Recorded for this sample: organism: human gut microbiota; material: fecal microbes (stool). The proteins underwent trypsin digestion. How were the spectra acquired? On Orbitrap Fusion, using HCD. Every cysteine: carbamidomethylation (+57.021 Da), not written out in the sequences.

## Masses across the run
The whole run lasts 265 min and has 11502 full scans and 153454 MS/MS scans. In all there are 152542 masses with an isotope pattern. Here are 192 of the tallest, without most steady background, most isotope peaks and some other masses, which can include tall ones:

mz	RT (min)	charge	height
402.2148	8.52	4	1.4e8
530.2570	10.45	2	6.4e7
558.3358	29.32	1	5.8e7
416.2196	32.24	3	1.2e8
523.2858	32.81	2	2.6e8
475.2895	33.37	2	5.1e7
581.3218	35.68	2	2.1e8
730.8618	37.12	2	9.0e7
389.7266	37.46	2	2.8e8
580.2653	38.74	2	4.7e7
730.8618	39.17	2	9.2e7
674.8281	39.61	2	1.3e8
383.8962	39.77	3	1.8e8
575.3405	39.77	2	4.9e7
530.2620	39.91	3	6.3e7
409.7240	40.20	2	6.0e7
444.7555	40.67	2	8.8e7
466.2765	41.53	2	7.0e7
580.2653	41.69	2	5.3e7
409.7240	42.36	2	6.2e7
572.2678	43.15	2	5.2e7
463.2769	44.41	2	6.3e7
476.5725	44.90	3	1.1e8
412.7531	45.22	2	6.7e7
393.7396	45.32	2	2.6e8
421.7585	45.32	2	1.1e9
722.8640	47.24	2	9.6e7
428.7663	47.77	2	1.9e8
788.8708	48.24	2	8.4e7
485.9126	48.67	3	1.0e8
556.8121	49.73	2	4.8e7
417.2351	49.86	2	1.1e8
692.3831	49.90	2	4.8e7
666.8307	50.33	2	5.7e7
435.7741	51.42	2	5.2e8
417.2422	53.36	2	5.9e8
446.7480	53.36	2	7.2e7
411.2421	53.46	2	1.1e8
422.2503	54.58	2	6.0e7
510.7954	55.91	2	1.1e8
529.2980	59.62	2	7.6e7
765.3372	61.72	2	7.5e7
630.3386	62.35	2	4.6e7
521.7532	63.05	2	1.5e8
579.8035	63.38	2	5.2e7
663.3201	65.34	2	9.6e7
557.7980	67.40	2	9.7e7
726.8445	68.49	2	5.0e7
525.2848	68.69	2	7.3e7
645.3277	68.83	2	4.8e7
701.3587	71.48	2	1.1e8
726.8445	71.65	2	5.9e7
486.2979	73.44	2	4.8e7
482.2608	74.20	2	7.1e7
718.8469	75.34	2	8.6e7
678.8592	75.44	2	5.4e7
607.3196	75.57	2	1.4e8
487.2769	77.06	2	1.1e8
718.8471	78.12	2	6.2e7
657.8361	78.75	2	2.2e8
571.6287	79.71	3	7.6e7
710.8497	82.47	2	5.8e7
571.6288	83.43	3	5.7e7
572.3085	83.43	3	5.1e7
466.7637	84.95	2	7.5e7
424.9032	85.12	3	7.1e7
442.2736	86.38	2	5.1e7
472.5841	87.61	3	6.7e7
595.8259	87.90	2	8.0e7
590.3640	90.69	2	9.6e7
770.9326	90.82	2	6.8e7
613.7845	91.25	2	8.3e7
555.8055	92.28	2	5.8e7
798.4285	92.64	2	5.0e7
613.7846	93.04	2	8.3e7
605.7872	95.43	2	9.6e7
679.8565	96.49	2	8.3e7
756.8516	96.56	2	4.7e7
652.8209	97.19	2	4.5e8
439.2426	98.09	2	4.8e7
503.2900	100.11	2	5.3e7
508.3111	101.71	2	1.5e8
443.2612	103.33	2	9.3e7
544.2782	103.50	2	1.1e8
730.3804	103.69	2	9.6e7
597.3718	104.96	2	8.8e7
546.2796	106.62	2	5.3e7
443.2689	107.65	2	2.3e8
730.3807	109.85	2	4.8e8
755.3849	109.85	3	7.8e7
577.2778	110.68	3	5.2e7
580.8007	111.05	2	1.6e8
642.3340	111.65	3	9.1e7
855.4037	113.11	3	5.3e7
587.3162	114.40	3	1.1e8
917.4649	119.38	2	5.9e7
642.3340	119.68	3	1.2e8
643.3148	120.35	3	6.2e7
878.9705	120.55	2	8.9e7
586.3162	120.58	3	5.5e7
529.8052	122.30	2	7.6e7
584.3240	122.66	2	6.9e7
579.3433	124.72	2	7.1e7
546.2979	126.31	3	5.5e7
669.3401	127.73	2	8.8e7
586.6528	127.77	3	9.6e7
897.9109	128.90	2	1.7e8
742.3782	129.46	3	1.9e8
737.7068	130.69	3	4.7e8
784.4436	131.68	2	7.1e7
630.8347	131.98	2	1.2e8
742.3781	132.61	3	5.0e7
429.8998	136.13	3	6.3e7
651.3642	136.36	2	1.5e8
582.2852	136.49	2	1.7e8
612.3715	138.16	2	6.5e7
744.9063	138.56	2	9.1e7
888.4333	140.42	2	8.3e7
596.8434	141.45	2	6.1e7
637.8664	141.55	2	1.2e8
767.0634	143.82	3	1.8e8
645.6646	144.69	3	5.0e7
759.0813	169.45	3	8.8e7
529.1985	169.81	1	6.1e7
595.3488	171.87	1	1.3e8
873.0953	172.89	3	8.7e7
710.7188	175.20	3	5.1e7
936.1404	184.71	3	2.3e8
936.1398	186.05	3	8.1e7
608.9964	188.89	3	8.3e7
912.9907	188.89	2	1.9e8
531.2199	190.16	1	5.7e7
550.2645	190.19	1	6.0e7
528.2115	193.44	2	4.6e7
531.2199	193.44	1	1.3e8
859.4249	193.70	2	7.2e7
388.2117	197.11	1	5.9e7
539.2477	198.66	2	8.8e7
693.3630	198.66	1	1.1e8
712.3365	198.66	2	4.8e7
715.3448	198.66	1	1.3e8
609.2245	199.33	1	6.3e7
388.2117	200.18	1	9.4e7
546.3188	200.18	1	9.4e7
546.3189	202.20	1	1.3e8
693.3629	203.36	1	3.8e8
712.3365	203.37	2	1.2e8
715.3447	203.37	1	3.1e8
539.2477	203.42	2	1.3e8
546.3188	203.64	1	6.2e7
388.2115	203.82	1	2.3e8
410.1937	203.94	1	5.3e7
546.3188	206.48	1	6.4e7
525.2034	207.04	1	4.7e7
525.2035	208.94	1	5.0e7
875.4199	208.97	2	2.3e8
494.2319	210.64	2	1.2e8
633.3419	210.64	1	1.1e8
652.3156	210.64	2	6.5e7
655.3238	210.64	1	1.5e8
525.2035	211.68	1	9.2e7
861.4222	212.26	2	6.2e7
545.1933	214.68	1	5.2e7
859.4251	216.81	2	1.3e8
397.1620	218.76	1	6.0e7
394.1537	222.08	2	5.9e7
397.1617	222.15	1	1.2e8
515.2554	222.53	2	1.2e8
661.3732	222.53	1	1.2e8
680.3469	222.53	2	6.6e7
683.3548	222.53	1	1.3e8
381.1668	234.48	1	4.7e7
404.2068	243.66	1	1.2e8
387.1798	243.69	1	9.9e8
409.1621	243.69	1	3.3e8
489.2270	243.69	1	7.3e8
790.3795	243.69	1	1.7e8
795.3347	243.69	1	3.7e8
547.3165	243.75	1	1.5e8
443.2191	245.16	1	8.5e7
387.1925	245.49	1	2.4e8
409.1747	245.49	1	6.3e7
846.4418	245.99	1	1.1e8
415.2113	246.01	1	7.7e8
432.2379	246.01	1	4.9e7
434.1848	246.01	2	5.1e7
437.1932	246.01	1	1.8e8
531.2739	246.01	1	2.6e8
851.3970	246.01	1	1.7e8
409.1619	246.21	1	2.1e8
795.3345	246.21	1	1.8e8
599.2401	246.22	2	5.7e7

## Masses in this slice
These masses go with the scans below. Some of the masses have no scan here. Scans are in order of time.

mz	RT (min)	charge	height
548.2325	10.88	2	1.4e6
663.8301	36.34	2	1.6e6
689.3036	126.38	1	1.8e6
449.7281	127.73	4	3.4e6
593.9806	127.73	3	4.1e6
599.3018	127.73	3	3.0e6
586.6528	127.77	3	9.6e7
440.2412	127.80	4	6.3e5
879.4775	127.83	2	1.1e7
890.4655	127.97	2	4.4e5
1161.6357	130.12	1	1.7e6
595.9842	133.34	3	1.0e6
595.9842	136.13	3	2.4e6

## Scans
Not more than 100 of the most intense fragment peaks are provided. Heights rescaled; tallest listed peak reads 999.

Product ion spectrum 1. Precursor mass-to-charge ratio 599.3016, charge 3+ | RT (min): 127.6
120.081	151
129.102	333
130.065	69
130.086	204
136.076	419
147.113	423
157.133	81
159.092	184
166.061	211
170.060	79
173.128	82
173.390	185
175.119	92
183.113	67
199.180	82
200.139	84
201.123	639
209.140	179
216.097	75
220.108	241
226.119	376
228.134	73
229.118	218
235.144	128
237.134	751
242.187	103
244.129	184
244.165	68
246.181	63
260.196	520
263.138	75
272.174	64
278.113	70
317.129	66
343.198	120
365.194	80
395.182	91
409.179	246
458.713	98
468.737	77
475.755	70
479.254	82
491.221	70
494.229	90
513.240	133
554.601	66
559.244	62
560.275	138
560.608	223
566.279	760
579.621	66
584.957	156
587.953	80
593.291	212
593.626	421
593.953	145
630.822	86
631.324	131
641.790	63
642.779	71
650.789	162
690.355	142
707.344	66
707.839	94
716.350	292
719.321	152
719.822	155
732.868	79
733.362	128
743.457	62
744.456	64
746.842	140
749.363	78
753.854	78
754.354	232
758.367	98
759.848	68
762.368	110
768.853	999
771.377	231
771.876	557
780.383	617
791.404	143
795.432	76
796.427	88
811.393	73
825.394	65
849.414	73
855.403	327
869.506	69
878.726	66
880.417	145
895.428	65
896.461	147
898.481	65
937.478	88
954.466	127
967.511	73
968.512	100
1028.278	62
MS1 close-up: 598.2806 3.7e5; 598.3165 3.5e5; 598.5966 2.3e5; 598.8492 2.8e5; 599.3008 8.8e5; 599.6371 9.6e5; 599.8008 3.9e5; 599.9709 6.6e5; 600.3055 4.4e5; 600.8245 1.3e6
Fragment assignments: [(768.853, "b14 2+"), (566.279, "y15 3+"), (237.134, "b2"), (780.383, "y14 2+"), (771.876, "y14-NH3 2+"), (260.196, "y2"), (147.113, "y1"), (593.626, "precursor-NH3 3+"), (129.102, "y1-H2O"), (716.350, "y13 2+"), (409.179, "b7 2+"), (771.377, "y14-H2O 2+"), (130.086, "y1-NH3"), (209.140, "a2"), (120.081, "imm(F)"), (242.187, "y2-H2O"), (458.713, "b8 2+"), (707.839, "y13-NH3 2+"), (494.229, "b9 2+"), (365.194, "b3"), (759.848, "b14-H2O 2+"), (707.344, "y13-H2O 2+"), (825.394, "b15 2+")]
Proposed peptide: VHQALTEVAISSFDIK with a calcium ion in place of two protons (+37.947 Da) (unlocalised)
Probability: 35%
Other possibilities: none found

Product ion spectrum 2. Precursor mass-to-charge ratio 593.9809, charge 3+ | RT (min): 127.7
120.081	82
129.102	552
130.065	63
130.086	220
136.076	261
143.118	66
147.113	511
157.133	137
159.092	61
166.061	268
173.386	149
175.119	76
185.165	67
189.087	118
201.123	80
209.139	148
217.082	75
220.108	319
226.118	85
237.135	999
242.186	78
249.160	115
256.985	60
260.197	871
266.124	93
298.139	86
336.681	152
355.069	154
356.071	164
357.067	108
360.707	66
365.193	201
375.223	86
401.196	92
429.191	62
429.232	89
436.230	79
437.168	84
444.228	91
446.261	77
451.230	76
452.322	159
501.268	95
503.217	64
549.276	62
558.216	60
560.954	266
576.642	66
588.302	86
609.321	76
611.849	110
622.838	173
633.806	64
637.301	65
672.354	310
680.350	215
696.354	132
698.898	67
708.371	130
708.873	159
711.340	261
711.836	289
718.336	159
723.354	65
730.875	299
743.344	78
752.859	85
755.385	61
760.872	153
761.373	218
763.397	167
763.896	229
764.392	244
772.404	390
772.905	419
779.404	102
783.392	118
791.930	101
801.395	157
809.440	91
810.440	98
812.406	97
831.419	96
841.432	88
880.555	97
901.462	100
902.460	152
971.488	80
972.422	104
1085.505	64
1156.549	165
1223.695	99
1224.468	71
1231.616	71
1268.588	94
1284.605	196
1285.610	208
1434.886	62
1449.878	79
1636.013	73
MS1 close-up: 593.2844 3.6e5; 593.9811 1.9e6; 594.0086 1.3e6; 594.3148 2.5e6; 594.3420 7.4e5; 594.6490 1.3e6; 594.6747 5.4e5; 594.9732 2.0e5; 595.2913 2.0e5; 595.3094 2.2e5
Fragment assignments: none
Proposed peptide: not identified

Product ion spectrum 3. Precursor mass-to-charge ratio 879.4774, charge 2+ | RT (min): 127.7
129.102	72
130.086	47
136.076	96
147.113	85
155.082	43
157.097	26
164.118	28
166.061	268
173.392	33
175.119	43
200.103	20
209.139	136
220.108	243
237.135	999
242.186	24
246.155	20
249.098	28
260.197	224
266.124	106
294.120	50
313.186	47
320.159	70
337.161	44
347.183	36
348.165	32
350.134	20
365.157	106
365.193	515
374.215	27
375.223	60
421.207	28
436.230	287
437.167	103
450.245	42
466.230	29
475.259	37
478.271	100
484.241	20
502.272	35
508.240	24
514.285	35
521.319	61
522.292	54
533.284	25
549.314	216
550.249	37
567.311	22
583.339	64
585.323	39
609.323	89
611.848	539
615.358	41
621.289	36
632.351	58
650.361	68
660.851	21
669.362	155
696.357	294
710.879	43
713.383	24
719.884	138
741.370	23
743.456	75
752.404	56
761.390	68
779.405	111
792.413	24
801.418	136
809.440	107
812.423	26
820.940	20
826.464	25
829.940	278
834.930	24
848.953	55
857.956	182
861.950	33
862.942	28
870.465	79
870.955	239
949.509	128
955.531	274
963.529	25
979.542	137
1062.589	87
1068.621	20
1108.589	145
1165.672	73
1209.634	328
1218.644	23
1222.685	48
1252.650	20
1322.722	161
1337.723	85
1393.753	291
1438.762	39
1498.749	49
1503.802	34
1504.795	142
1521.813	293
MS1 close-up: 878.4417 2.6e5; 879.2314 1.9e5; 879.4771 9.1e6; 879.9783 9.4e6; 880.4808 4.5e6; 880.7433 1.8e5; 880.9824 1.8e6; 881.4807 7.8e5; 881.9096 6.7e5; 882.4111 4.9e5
Fragment assignments: [(237.135, "b2"), (365.193, "b3"), (1209.634, "y11"), (696.357, "y6"), (1521.813, "y14"), (1393.753, "y13"), (436.230, "b4"), (829.940, "y15 2+"), (870.955, "precursor-NH3 2+"), (260.197, "y2"), (549.314, "b5"), (1322.722, "y12"), (1108.589, "y10"), (1504.795, "y14-NH3"), (979.542, "y9"), (209.139, "a2"), (949.509, "b9"), (779.405, "b7"), (809.440, "y7"), (266.124, "internal HQ"), (437.167, "internal SSFD"), (609.323, "y5"), (1062.589, "b10"), (147.113, "y1"), (870.465, "precursor-H2O 2+"), (129.102, "y1-H2O"), (761.390, "b7-H2O"), (650.361, "b6"), (521.319, "a5"), (375.223, "y3"), (632.351, "b6-H2O"), (752.404, "y14-H2O 2+"), (522.292, "y4"), (1498.749, "b14"), (313.186, "internal QAL"), (130.086, "y1-NH3"), (337.161, "internal HQA"), (450.245, "internal HQAL"), (475.259, "b9 2+"), (347.183, "b3-H2O"), (1503.802, "y14-H2O"), (348.165, "b3-NH3"), (242.186, "y2-H2O"), (792.413, "y7-NH3"), (741.370, "b14-NH3 2+"), (1218.644, "b12-H2O"), (820.940, "y15-H2O 2+"), (350.134, "internal SFD"), (200.103, "internal QA")]
Proposed peptide: VHQALTEVAISSFDIK
Probability: 99%
Other possibilities: none found

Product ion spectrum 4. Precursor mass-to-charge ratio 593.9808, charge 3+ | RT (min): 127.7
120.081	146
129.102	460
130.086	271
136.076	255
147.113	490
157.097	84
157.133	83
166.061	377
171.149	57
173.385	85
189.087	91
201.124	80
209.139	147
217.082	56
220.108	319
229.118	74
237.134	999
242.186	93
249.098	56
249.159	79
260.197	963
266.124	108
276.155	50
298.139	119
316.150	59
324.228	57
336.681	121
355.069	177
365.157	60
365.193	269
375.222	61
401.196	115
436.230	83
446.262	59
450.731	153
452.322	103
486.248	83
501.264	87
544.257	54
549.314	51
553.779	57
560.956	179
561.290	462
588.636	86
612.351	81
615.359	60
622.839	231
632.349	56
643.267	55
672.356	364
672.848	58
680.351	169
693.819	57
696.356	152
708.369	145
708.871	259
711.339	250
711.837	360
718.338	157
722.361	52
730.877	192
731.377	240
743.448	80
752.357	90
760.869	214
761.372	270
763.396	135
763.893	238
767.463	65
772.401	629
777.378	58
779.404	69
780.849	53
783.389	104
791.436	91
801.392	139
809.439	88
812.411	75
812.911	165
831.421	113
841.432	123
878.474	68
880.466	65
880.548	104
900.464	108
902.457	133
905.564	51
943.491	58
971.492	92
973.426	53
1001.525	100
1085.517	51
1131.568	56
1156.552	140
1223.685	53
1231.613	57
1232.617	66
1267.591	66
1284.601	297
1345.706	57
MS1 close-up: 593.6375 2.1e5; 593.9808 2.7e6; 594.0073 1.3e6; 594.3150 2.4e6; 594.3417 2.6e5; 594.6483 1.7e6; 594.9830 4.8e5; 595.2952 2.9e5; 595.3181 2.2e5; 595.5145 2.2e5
Fragment assignments: none
Proposed peptide: not identified

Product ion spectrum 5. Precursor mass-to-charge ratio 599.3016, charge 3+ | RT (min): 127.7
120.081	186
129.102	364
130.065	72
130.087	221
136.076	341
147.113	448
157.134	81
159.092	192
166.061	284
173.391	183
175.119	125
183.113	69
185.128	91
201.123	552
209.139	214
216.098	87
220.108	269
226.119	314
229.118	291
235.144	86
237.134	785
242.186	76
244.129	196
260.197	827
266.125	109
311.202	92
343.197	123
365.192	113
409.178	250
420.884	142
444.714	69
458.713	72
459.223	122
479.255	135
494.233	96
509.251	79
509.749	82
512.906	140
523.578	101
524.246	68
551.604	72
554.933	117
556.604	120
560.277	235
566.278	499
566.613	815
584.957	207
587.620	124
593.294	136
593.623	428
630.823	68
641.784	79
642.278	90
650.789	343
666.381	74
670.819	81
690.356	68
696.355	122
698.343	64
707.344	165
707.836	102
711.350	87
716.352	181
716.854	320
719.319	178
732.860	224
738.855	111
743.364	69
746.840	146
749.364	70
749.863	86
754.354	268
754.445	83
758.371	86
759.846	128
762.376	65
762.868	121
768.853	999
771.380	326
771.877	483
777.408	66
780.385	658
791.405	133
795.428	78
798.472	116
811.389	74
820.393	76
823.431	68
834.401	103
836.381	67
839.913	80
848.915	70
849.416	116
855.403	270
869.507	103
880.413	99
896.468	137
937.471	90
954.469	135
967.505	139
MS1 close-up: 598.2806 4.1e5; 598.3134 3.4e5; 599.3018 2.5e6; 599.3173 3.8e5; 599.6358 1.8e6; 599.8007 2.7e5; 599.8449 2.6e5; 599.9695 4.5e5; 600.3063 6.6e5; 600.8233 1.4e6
Relative to scan 3, the neutral mass is about 37.94 Da heavier. The peaks in common include that scan's b2, b3, y1, y2 and y6. Moved by the same mass, divided by the ion's charge: that scan's b9 2+ to 494.233, y15 2+ to 848.915.
Fragment assignments: [(768.853, "b14 2+"), (260.197, "y2"), (566.613, "y15 3+ M+1"), (237.134, "b2"), (780.385, "y14 2+"), (566.278, "y15 3+"), (771.877, "y14-NH3 2+"), (147.113, "y1"), (593.623, "precursor-NH3 3+"), (129.102, "y1-H2O"), (771.380, "y14-H2O 2+"), (409.178, "b7 2+"), (130.087, "y1-NH3"), (209.139, "a2"), (120.081, "imm(F)"), (716.352, "y13 2+"), (707.344, "y13-H2O 2+"), (593.294, "precursor-H2O 3+"), (759.846, "b14-H2O 2+"), (696.355, "y6"), (849.416, "y15 2+ M+1"), (365.192, "b3"), (707.836, "y13-NH3 2+"), (494.233, "b9 2+"), (839.913, "y15-H2O 2+"), (242.186, "y2-H2O"), (458.713, "b8 2+"), (848.915, "y15 2+")]
Proposed peptide: VHQALTEVAISSFDIK with a calcium ion in place of two protons (+37.947 Da) (unlocalised)
Probability: 90%
Other possibilities: none found

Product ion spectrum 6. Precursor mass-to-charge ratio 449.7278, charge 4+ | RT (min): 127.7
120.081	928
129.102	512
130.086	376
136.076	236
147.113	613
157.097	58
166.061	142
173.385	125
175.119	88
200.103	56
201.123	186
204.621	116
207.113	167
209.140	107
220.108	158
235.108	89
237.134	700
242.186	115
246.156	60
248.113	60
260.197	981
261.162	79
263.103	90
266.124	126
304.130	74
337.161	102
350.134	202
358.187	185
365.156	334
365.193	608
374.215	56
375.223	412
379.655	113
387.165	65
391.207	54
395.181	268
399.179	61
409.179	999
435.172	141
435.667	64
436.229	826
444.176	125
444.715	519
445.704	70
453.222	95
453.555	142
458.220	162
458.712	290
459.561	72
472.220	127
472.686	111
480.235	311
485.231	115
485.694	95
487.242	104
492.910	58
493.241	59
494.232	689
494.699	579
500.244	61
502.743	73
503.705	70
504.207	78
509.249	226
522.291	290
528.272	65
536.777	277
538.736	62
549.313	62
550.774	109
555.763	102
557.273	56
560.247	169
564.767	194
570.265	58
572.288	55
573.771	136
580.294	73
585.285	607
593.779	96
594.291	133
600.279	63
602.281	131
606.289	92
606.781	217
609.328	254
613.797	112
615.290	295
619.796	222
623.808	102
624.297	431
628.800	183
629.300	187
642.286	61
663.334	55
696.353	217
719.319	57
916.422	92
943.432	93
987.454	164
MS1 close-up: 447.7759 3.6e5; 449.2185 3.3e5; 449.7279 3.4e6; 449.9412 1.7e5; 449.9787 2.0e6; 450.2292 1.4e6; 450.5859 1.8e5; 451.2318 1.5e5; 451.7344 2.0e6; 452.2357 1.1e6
The same neutral mass as scan 5, at another charge and at about the same time. The peaks in common include that scan's b2, b3, b7 2+, b8 2+, b9 2+, y1, y2 and y6.
Fragment assignments: [(409.179, "b7 2+"), (260.197, "y2"), (120.081, "imm(F)"), (436.229, "b4"), (237.134, "b2"), (494.232, "b9 2+"), (147.113, "y1"), (365.193, "b3"), (585.285, "b11-H2O 2+"), (129.102, "y1-H2O"), (624.297, "y11 2+"), (375.223, "y3"), (130.086, "y1-NH3"), (615.290, "y11-H2O 2+"), (458.712, "b8 2+"), (522.291, "y4"), (609.328, "y5"), (696.353, "y6"), (350.134, "internal SFD"), (564.767, "y10-H2O 2+"), (629.300, "b12-H2O 2+ M+1"), (201.123, "internal IS"), (628.800, "b12-H2O 2+"), (207.113, "internal SF-CO"), (987.454, "b9"), (573.771, "y10 2+"), (594.291, "b11 2+"), (266.124, "internal HQ"), (485.231, "b9-H2O 2+"), (242.186, "y2-H2O"), (550.774, "b10 2+"), (209.140, "a2"), (337.161, "internal HQA"), (916.422, "b8"), (263.103, "internal FD"), (235.108, "internal SF"), (549.313, "b5"), (200.103, "internal QA")]
Proposed peptide: VHQALTEVAISSFDIK and a calcium ion in place of two protons (+37.947 Da), position not fixed by the fragments
Probability: 90%
Other possibilities: none found

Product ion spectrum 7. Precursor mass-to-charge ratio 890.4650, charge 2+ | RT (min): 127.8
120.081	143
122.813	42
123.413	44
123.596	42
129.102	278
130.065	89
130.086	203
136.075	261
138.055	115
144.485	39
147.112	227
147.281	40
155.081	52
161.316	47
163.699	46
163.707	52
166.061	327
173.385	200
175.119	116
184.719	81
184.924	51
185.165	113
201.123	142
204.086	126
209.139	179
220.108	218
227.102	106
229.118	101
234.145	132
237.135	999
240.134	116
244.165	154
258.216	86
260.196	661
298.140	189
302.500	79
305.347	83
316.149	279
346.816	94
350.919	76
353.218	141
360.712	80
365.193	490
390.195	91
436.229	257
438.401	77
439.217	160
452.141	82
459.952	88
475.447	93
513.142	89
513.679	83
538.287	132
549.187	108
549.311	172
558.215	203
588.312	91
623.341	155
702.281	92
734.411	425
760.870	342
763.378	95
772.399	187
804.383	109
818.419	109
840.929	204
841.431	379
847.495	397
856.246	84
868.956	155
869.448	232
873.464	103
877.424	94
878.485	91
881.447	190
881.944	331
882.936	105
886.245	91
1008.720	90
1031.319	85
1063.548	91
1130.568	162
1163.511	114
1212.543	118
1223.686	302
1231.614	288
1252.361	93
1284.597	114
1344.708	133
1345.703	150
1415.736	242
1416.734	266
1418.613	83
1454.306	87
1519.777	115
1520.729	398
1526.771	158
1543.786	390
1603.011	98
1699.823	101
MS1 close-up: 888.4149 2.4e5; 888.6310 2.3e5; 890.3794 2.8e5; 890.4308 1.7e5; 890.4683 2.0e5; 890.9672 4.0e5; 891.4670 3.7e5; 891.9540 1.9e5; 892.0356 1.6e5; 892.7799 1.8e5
Against scan 3, this peptide measures about 21.98 Da heavier. Shared peaks include that scan's b2, b3, b4, b5, y1 and y2. Shifted by that mass: that scan's b14 to 1520.729, y10 to 1130.568, y11 to 1231.614, y12 to 1344.708, y13 to 1415.736.
Fragment assignments: [(237.135, "b2"), (260.196, "y2"), (365.193, "b3"), (1520.729, "b14"), (1543.786, "y14"), (841.431, "y15 2+ M+1"), (760.870, "b14 2+"), (881.944, "precursor-NH3 2+"), (1231.614, "y11"), (129.102, "y1-H2O"), (1416.734, "y13 M+1"), (436.229, "b4"), (1415.736, "y13"), (147.112, "y1"), (840.929, "y15 2+"), (130.086, "y1-NH3"), (772.399, "y14 2+"), (209.139, "a2"), (549.311, "b5"), (1130.568, "y10"), (1526.771, "y14-NH3"), (1345.703, "y12 M+1"), (120.081, "imm(F)"), (1344.708, "y12")]
Proposed peptide: VHQALTEVAISSFDIK with a sodium ion in place of a proton (+21.982 Da) (unlocalised)
Probability: 90%
Other possibilities: none found

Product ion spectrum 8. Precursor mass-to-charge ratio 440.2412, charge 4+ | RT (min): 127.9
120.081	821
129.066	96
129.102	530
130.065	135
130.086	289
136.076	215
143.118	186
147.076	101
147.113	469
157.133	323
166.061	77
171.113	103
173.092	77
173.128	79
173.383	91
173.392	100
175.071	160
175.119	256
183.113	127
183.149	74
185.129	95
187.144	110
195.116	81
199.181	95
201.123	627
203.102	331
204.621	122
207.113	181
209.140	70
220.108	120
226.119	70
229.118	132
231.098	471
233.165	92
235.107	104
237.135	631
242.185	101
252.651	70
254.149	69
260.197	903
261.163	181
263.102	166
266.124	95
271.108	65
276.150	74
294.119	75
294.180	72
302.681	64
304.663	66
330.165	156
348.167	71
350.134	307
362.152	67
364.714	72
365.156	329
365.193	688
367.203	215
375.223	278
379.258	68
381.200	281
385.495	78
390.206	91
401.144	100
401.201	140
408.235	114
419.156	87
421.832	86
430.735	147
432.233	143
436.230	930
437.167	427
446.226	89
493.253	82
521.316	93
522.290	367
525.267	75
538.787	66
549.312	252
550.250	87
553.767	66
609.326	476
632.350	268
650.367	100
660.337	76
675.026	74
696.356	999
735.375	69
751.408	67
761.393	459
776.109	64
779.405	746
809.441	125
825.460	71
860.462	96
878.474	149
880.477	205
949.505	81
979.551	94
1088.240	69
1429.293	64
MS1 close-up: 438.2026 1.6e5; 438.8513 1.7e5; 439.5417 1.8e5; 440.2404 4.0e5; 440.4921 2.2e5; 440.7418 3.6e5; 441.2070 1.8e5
Same neutral mass as scan 3, in a different charge state and at about the same time. The peaks in common include that scan's y1, y2, y3, y4, y5, y6, y7 and y9.
Fragment assignments: [(696.356, "y6"), (436.230, "b4"), (260.197, "y2"), (120.081, "imm(F)"), (779.405, "b7"), (365.193, "b3"), (237.135, "b2"), (201.123, "internal IS"), (129.102, "y1-H2O"), (609.326, "y5"), (231.098, "internal TE"), (147.113, "y1"), (761.393, "b7-H2O"), (437.167, "internal SSFD"), (522.290, "y4"), (203.102, "internal TE-CO"), (157.133, "internal AL-CO"), (350.134, "internal SFD"), (130.086, "y1-NH3"), (381.200, "b7-H2O 2+"), (375.223, "y3"), (632.350, "b6-H2O"), (549.312, "b5"), (880.477, "y8"), (143.118, "internal VA-CO"), (207.113, "internal SF-CO"), (263.102, "internal FD"), (175.071, "internal SS"), (330.165, "internal TEV"), (878.474, "b8"), (430.735, "b8-H2O 2+"), (432.233, "y8-NH3 2+"), (401.201, "internal TEVA"), (229.118, "internal EV"), (183.113, "internal IS-H2O"), (809.441, "y7"), (408.235, "a4"), (235.107, "internal SF"), (171.113, "internal VA"), (242.185, "y2-H2O"), (147.076, "internal SS-CO"), (650.367, "b6"), (860.462, "b8-H2O"), (185.129, "internal AL"), (266.124, "internal HQ"), (979.551, "y9"), (521.316, "a5"), (390.206, "b7 2+"), (949.505, "b9"), (173.128, "internal IS-CO"), (348.167, "b3-NH3"), (209.140, "a2"), (751.408, "a7")]
Proposed peptide: VHQALTEVAISSFDIK
Probability: 99%
Other possibilities: none found

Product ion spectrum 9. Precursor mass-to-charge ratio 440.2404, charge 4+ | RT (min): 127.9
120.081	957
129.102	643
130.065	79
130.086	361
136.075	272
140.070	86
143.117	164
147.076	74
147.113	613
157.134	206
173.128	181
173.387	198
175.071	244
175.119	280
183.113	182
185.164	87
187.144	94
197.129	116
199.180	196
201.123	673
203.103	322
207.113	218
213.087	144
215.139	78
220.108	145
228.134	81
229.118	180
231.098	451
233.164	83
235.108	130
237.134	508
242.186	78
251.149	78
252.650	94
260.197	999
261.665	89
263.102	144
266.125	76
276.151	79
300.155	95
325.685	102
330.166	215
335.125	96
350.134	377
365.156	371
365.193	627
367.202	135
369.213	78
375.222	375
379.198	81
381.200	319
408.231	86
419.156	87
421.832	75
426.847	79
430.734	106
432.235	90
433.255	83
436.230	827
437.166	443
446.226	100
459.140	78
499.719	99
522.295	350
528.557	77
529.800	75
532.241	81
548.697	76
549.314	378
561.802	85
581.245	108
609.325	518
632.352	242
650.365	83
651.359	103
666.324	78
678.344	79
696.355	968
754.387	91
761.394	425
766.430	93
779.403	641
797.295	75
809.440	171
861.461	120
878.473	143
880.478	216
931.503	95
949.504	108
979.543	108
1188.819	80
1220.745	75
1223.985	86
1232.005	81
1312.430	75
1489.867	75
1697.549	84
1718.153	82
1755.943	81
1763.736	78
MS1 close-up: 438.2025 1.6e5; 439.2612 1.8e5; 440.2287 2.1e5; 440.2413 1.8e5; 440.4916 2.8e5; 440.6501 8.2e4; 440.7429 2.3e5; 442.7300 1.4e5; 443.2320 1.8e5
Same precursor as scan 8 and at about the same time. The peaks in common include scan 8's y2, y3, y4, y5, y6, y7, y8 and y9.
Fragment assignments: [(260.197, "y2"), (696.355, "y6"), (120.081, "imm(F)"), (436.230, "b4"), (201.123, "internal IS"), (129.102, "y1-H2O"), (779.403, "b7"), (365.193, "b3"), (147.113, "y1"), (609.325, "y5"), (237.134, "b2"), (231.098, "internal TE"), (437.166, "internal SSFD"), (761.394, "b7-H2O"), (549.314, "b5"), (350.134, "internal SFD"), (375.222, "y3"), (130.086, "y1-NH3"), (522.295, "y4"), (203.103, "internal TE-CO"), (381.200, "b7-H2O 2+"), (175.071, "internal SS"), (632.352, "b6-H2O"), (207.113, "internal SF-CO"), (880.478, "y8"), (330.166, "internal TEV"), (183.113, "internal IS-H2O"), (173.128, "internal IS-CO"), (229.118, "internal EV"), (809.440, "y7"), (213.087, "internal TE-H2O"), (263.102, "internal FD"), (878.473, "b8"), (235.108, "internal SF"), (197.129, "internal LT-H2O"), (949.504, "b9"), (979.543, "y9"), (430.734, "b8-H2O 2+"), (325.685, "b6 2+"), (300.155, "internal EVA"), (931.503, "b9-H2O"), (187.144, "internal LT-CO"), (650.365, "b6"), (678.344, "y6-H2O"), (215.139, "internal LT"), (242.186, "y2-H2O"), (266.125, "internal HQ"), (147.076, "internal SS-CO")]
Proposed peptide: VHQALTEVAISSFDIK
Probability: 99%
Other possibilities: none found

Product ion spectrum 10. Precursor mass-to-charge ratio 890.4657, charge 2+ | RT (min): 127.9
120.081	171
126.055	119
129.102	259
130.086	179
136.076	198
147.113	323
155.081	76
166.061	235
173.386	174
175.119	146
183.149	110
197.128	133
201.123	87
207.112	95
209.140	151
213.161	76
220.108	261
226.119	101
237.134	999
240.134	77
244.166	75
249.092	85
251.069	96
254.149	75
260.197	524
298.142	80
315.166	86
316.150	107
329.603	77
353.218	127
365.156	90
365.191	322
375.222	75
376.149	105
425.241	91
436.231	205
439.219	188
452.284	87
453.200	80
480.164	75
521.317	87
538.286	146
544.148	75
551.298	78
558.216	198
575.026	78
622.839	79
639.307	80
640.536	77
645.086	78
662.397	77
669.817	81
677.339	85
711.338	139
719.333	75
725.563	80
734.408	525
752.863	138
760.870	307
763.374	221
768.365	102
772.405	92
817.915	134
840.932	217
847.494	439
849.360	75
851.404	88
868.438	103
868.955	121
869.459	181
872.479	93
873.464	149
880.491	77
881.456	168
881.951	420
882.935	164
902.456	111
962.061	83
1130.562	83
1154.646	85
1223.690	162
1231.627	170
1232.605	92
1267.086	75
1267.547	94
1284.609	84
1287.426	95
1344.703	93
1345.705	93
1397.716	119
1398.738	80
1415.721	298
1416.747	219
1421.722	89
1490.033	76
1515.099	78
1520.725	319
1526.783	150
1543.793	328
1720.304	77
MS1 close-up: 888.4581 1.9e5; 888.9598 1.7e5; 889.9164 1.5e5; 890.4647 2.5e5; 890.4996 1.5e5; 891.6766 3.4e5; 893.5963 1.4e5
Same precursor as scan 7 and at about the same time. A modification may sit on another residue here, which would move the fragments between the two sites. The peaks in common include that scan's y2, y10, y11, y12, y13, y14, y14 2+ and y15 2+.
Fragment assignments: [(237.134, "b2"), (260.197, "y2"), (881.951, "precursor-NH3 2+"), (1543.793, "y14"), (147.113, "y1"), (365.191, "b3"), (1520.725, "b14"), (760.870, "b14 2+"), (1415.721, "y13"), (129.102, "y1-H2O"), (840.932, "y15 2+"), (436.231, "b4"), (130.086, "y1-NH3"), (120.081, "imm(F)"), (1231.627, "y11"), (881.456, "precursor-H2O 2+"), (209.140, "a2"), (1526.783, "y14-NH3"), (1397.716, "y13-H2O"), (1345.705, "y12 M+1"), (1344.703, "y12"), (772.405, "y14 2+"), (1130.562, "y10"), (1398.738, "y13-NH3"), (880.491, "y8"), (375.222, "y3")]
Proposed peptide: VHQALTEVAISSFDIK and a sodium ion in place of a proton (+21.982 Da), position not fixed by the fragments
Probability: 90%
Other possibilities: none found

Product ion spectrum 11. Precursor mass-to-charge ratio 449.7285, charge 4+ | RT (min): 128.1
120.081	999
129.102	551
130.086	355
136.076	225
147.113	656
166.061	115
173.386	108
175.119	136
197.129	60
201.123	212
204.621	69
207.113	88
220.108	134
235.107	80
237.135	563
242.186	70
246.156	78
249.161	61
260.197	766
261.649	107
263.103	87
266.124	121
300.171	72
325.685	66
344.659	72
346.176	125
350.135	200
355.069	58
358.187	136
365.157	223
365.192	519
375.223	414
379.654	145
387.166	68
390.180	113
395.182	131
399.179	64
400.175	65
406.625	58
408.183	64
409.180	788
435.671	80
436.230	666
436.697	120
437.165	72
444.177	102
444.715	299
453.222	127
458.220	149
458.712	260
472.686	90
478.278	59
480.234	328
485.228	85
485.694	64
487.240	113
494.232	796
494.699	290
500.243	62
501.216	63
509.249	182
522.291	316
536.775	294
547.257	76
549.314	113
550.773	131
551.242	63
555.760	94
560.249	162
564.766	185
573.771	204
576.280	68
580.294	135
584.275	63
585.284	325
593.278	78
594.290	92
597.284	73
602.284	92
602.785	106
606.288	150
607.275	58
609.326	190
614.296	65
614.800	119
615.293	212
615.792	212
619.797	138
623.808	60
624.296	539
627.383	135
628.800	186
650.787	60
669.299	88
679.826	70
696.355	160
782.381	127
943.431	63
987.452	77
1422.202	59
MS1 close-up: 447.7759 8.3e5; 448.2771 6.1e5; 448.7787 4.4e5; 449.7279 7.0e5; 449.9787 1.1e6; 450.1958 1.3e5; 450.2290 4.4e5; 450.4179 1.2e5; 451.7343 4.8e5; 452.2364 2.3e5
The same neutral mass as scan 5, in a different charge state and at about the same time. The peaks in common include that scan's b2, b3, b7 2+, b8 2+, b9 2+, y1, y2 and y6.
Fragment assignments: [(120.081, "imm(F)"), (494.232, "b9 2+"), (409.180, "b7 2+"), (260.197, "y2"), (436.230, "b4"), (147.113, "y1"), (237.135, "b2"), (129.102, "y1-H2O"), (624.296, "y11 2+"), (365.192, "b3"), (375.223, "y3"), (130.086, "y1-NH3"), (585.284, "b11-H2O 2+"), (522.291, "y4"), (458.712, "b8 2+"), (615.792, "y11-H2O 2+ M+1"), (201.123, "internal IS"), (615.293, "y11-H2O 2+"), (573.771, "y10 2+"), (350.135, "internal SFD"), (609.326, "y5"), (628.800, "b12-H2O 2+"), (564.766, "y10-H2O 2+"), (696.355, "y6"), (550.773, "b10 2+"), (266.124, "internal HQ"), (549.314, "b5"), (261.649, "y4 2+"), (594.290, "b11 2+"), (207.113, "internal SF-CO"), (263.103, "internal FD"), (485.228, "b9-H2O 2+"), (235.107, "internal SF"), (987.452, "b9"), (437.165, "internal SSFD"), (242.186, "y2-H2O"), (325.685, "b6 2+"), (400.175, "b7-H2O 2+")]
Proposed peptide: VHQALTEVAISSFDIK with a calcium ion in place of two protons (+37.947 Da) (unlocalised)
Probability: 90%
Other possibilities: none found

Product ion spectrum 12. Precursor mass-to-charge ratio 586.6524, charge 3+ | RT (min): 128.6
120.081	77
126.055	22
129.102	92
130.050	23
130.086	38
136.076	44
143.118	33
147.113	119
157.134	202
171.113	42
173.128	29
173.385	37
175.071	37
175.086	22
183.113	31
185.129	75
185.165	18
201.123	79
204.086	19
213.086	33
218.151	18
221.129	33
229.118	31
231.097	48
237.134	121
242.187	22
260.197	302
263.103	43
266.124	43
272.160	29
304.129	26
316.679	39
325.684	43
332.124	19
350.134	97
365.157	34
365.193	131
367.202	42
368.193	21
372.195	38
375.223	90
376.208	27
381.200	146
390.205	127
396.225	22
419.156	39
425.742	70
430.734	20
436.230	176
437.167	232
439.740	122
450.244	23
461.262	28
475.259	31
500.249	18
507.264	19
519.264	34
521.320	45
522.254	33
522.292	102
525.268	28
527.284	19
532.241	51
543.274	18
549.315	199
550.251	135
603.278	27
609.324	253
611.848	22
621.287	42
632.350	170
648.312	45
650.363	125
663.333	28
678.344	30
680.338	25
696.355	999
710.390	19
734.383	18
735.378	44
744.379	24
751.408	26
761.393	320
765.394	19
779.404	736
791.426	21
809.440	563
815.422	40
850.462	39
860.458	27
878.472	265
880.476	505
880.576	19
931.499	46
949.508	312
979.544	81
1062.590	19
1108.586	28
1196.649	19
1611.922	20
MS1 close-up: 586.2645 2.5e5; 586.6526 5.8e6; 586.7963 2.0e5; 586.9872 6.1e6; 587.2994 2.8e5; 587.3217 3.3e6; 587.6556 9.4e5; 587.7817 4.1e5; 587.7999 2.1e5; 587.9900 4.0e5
The same neutral mass as scan 8, in a different charge state. Recurring here: that scan's y2, y3, y4, y5, y6, y7, y8 and y9.
Fragment assignments: [(696.355, "y6"), (779.404, "b7"), (809.440, "y7"), (880.476, "y8"), (761.393, "b7-H2O"), (949.508, "b9"), (260.197, "y2"), (878.472, "b8"), (609.324, "y5"), (437.167, "internal SSFD"), (157.134, "internal AL-CO"), (549.315, "b5"), (436.230, "b4"), (632.350, "b6-H2O"), (381.200, "b7-H2O 2+"), (365.193, "b3"), (390.205, "b7 2+"), (650.363, "b6"), (439.740, "b8 2+"), (237.134, "b2"), (147.113, "y1"), (522.292, "y4"), (350.134, "internal SFD"), (129.102, "y1-H2O"), (375.223, "y3"), (979.544, "y9"), (201.123, "internal IS"), (120.081, "imm(F)"), (185.129, "internal AL"), (231.097, "internal TE"), (931.499, "b9-H2O"), (521.320, "a5"), (266.124, "internal HQ"), (325.684, "b6 2+"), (263.103, "internal FD"), (171.113, "internal VA"), (316.679, "b6-H2O 2+"), (130.086, "y1-NH3"), (175.071, "internal SS"), (213.086, "internal TE-H2O"), (143.118, "internal VA-CO"), (183.113, "internal IS-H2O"), (475.259, "b9 2+"), (229.118, "internal EV"), (678.344, "y6-H2O"), (173.128, "internal IS-CO"), (272.160, "internal AIS"), (1108.586, "y10"), (860.458, "b8-H2O"), (751.408, "a7"), (450.244, "internal HQAL"), (242.187, "y2-H2O"), (791.426, "y7-H2O"), (430.734, "b8-H2O 2+"), (332.124, "internal SFD-H2O"), (1062.590, "b10")]
Proposed peptide: VHQALTEVAISSFDIK
Probability: 98%
Other possibilities: none found

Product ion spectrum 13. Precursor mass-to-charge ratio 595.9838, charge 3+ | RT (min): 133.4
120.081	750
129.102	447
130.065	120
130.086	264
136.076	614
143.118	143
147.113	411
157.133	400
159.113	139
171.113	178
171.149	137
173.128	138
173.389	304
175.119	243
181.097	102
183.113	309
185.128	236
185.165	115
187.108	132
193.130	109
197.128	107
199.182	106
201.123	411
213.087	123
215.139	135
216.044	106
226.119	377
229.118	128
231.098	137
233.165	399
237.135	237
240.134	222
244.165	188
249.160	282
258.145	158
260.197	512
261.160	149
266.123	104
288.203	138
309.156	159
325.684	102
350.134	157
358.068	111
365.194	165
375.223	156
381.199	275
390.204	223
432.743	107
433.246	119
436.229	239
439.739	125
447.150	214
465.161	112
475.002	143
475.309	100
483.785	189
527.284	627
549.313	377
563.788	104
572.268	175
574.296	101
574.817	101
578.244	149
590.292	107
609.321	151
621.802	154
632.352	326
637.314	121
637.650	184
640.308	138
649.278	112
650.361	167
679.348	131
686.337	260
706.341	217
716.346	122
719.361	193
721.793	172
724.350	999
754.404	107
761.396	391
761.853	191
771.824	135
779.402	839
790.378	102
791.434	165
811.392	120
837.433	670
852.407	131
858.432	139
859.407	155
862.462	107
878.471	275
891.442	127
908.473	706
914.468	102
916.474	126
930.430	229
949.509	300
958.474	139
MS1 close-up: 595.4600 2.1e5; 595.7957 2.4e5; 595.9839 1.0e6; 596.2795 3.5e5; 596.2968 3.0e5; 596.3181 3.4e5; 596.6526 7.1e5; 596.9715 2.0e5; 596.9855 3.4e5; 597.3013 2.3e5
Against scan 3, this peptide measures about 27.99 Da heavier. Recurring here: that scan's b5, b6, b7, b9, y1, y2, y3 and y5. Shifted by that mass: scan 3's y6 to 724.350, y7 to 837.433.
Fragment assignments: [(724.350, "y6"), (779.402, "b7"), (120.081, "imm(F)"), (908.473, "y8"), (837.433, "y7"), (260.197, "y2"), (129.102, "y1-H2O"), (147.113, "y1"), (201.123, "internal EV-CO"), (157.133, "internal AL-CO"), (761.396, "b7-H2O"), (549.313, "b5"), (632.352, "b6-H2O"), (949.509, "b9"), (381.199, "b7-H2O 2+"), (878.471, "b8"), (130.086, "y1-NH3"), (436.229, "b4"), (237.135, "b2"), (185.128, "internal AL"), (390.204, "b7 2+"), (706.341, "y6-H2O"), (171.113, "internal VA"), (650.361, "b6"), (365.194, "b3"), (350.134, "internal S[Formyl]SF"), (375.223, "y3"), (609.321, "y5"), (143.118, "internal VA-CO"), (231.098, "internal TE"), (215.139, "internal LT"), (229.118, "internal EV"), (891.442, "y8-NH3"), (439.739, "b8 2+"), (213.087, "internal TE-H2O"), (465.161, "internal S[Formyl]SFD"), (197.128, "internal LT-H2O"), (266.123, "internal HQ"), (325.684, "b6 2+")]
Proposed peptide: VHQALTEVAIS[Formyl]SFDIK
Probability: 55%
Other possibilities: VHQALTEVAISS[Formyl]FDIK (prob. 35%)
The peaks do not settle the modification site.

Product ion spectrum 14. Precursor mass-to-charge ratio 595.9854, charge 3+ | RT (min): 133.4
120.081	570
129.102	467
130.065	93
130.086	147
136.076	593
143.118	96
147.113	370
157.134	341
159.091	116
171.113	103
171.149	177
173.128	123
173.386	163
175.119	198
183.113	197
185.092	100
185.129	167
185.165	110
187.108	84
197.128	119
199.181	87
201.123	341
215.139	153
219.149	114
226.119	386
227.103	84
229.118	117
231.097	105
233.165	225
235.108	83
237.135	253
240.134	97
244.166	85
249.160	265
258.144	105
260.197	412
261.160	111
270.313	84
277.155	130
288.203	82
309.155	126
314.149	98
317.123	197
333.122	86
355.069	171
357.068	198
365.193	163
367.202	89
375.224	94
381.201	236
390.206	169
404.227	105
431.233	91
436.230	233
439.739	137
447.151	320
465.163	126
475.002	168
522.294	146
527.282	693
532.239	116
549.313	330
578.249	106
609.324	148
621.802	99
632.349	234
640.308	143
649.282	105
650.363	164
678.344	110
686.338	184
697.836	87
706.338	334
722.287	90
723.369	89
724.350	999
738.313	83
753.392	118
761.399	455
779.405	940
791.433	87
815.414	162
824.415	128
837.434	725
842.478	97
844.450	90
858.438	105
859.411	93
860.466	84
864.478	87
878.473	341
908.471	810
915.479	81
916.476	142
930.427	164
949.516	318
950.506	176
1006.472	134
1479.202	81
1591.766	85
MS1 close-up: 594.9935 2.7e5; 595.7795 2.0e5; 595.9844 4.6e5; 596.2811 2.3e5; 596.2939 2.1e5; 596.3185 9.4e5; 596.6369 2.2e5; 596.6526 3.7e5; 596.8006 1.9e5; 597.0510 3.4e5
Compared with scan 3, this peptide measures about 27.99 Da heavier. Shared peaks include that scan's b6, b7, b9, y1, y2, y3, y4 and y5. Moved by the same mass: that scan's y6 to 724.350, y7 to 837.434.
Fragment assignments: [(724.350, "y6"), (779.405, "b7"), (908.471, "y8"), (837.434, "y7"), (120.081, "imm(F)"), (129.102, "y1-H2O"), (761.399, "b7-H2O"), (260.197, "y2"), (147.113, "y1"), (157.134, "internal AL-CO"), (201.123, "internal EV-CO"), (878.473, "b8"), (706.338, "y6-H2O"), (549.313, "b5"), (949.516, "b9"), (237.135, "b2"), (381.201, "b7-H2O 2+"), (632.349, "b6-H2O"), (436.230, "b4"), (390.206, "b7 2+"), (185.129, "internal AL"), (650.363, "b6"), (365.193, "b3"), (215.139, "internal LT"), (609.324, "y5"), (130.086, "y1-NH3"), (522.294, "y4"), (439.739, "b8 2+"), (465.163, "internal S[Formyl]SFD"), (197.128, "internal LT-H2O"), (229.118, "internal EV"), (231.097, "internal TE"), (171.113, "internal VA"), (143.118, "internal VA-CO"), (375.224, "y3"), (860.466, "b8-H2O"), (235.108, "internal SF")]
Proposed peptide: VHQALTEVAIS[Formyl]SFDIK
Probability: 90%
Other possibilities: none found

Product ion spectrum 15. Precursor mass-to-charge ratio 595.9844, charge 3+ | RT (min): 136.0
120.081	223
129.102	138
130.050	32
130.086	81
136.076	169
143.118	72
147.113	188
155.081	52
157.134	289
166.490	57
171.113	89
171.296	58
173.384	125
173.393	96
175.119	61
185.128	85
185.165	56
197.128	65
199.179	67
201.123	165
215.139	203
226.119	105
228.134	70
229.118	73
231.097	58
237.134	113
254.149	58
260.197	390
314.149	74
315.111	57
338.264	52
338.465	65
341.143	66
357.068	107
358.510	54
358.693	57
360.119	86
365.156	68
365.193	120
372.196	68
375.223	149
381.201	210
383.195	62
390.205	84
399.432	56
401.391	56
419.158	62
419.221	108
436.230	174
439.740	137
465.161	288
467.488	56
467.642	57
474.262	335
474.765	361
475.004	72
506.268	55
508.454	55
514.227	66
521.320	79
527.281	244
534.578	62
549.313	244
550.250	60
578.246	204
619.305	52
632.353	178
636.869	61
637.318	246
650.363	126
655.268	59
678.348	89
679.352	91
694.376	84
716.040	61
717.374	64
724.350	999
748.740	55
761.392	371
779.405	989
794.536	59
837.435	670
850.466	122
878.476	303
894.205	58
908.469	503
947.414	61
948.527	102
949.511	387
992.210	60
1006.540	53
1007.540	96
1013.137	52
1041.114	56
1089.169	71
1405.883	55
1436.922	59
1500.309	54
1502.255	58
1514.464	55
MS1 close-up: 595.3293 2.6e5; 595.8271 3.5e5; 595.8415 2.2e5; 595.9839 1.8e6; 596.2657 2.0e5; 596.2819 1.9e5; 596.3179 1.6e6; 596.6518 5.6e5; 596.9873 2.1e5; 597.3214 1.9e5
The same precursor as scan 14, but 3 min later. A modification may sit on another residue here, which would move the fragments between the two sites. The peaks in common include scan 14's b8 2+, b9, y1, y2, y3, y6, y7 and y8.
Fragment assignments: [(724.350, "y6"), (779.405, "b7"), (837.435, "y7"), (908.469, "y8"), (260.197, "y2"), (949.511, "b9"), (761.392, "b7-H2O"), (878.476, "b8"), (157.134, "internal AL-CO"), (465.161, "internal SS[Formyl]FD"), (637.318, "y5"), (549.313, "b5"), (120.081, "imm(F)"), (381.201, "b7-H2O 2+"), (215.139, "internal LT"), (147.113, "y1"), (632.353, "b6-H2O"), (436.230, "b4"), (201.123, "internal IS"), (375.223, "y3"), (129.102, "y1-H2O"), (439.740, "b8 2+"), (650.363, "b6"), (365.193, "b3"), (237.134, "b2"), (419.221, "y7 2+"), (1007.540, "y9"), (171.113, "internal VA"), (185.128, "internal AL"), (390.205, "b7 2+"), (130.086, "y1-NH3"), (521.320, "a5"), (229.118, "internal EV"), (143.118, "internal VA-CO"), (197.128, "internal LT-H2O"), (231.097, "internal TE"), (619.305, "y5-H2O")]
Proposed peptide: VHQALTEVAISS[Formyl]FDIK
Probability: 85%
Other possibilities: none found

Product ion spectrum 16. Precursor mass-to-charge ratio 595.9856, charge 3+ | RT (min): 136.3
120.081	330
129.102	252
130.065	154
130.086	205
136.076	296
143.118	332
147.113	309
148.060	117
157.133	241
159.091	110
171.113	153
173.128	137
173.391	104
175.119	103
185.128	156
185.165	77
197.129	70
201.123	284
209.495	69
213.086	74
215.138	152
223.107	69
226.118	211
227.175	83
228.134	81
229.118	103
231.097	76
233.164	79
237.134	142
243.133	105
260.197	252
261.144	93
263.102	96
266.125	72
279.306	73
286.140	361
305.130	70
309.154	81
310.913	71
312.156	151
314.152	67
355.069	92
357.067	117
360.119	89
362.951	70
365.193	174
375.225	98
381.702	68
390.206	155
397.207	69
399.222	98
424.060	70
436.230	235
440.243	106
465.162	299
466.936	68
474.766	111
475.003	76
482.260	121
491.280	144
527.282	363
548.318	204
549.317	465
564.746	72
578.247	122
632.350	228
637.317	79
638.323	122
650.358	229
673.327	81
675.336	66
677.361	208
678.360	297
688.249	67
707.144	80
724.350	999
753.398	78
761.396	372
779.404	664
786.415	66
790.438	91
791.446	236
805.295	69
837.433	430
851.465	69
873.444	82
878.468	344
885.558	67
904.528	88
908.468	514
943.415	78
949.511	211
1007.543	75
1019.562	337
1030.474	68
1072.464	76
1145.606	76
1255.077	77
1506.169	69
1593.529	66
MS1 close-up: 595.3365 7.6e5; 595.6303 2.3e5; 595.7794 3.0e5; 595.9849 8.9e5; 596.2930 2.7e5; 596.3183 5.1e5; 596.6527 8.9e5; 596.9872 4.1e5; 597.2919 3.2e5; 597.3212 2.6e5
Same precursor as scan 14, but 3 min later. A modification may sit on another residue here, which would move the fragments between the two sites. Shared peaks include that scan's b8, b9, y1, y2, y3, y6, y7 and y8.
Fragment assignments: [(724.350, "y6"), (779.404, "b7"), (908.468, "y8"), (549.317, "b5"), (837.433, "y7"), (761.396, "b7-H2O"), (878.468, "b8"), (120.081, "imm(F)"), (147.113, "y1"), (465.162, "internal SS[Formyl]FD"), (129.102, "y1-H2O"), (260.197, "y2"), (436.230, "b4"), (650.358, "b6"), (632.350, "b6-H2O"), (949.511, "b9"), (130.086, "y1-NH3"), (365.193, "b3"), (390.206, "b7 2+"), (237.134, "b2"), (375.225, "y3"), (637.317, "y5"), (1007.543, "y9")]
Proposed peptide: VHQALTEVAISS[Formyl]FDIK
Probability: 85%
Other possibilities: none found

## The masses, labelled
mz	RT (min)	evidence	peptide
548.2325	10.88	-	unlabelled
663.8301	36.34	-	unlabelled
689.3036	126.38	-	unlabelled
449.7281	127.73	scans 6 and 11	VHQALTEVAISSFDIK with a calcium ion in place of two protons (+37.947 Da) (unlocalised)
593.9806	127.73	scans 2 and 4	unlabelled
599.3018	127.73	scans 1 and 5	VHQALTEVAISSFDIK, carrying a calcium ion in place of two protons (+37.947 Da) at an undetermined site
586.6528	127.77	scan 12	VHQALTEVAISSFDIK
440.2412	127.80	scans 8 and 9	VHQALTEVAISSFDIK
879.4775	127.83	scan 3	VHQALTEVAISSFDIK
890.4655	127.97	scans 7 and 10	VHQALTEVAISSFDIK, carrying a sodium ion in place of a proton (+21.982 Da) at an undetermined site
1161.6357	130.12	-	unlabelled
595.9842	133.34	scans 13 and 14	VHQALTEVAIS[Formyl]SFDIK
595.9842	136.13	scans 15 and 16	VHQALTEVAISS[Formyl]FDIK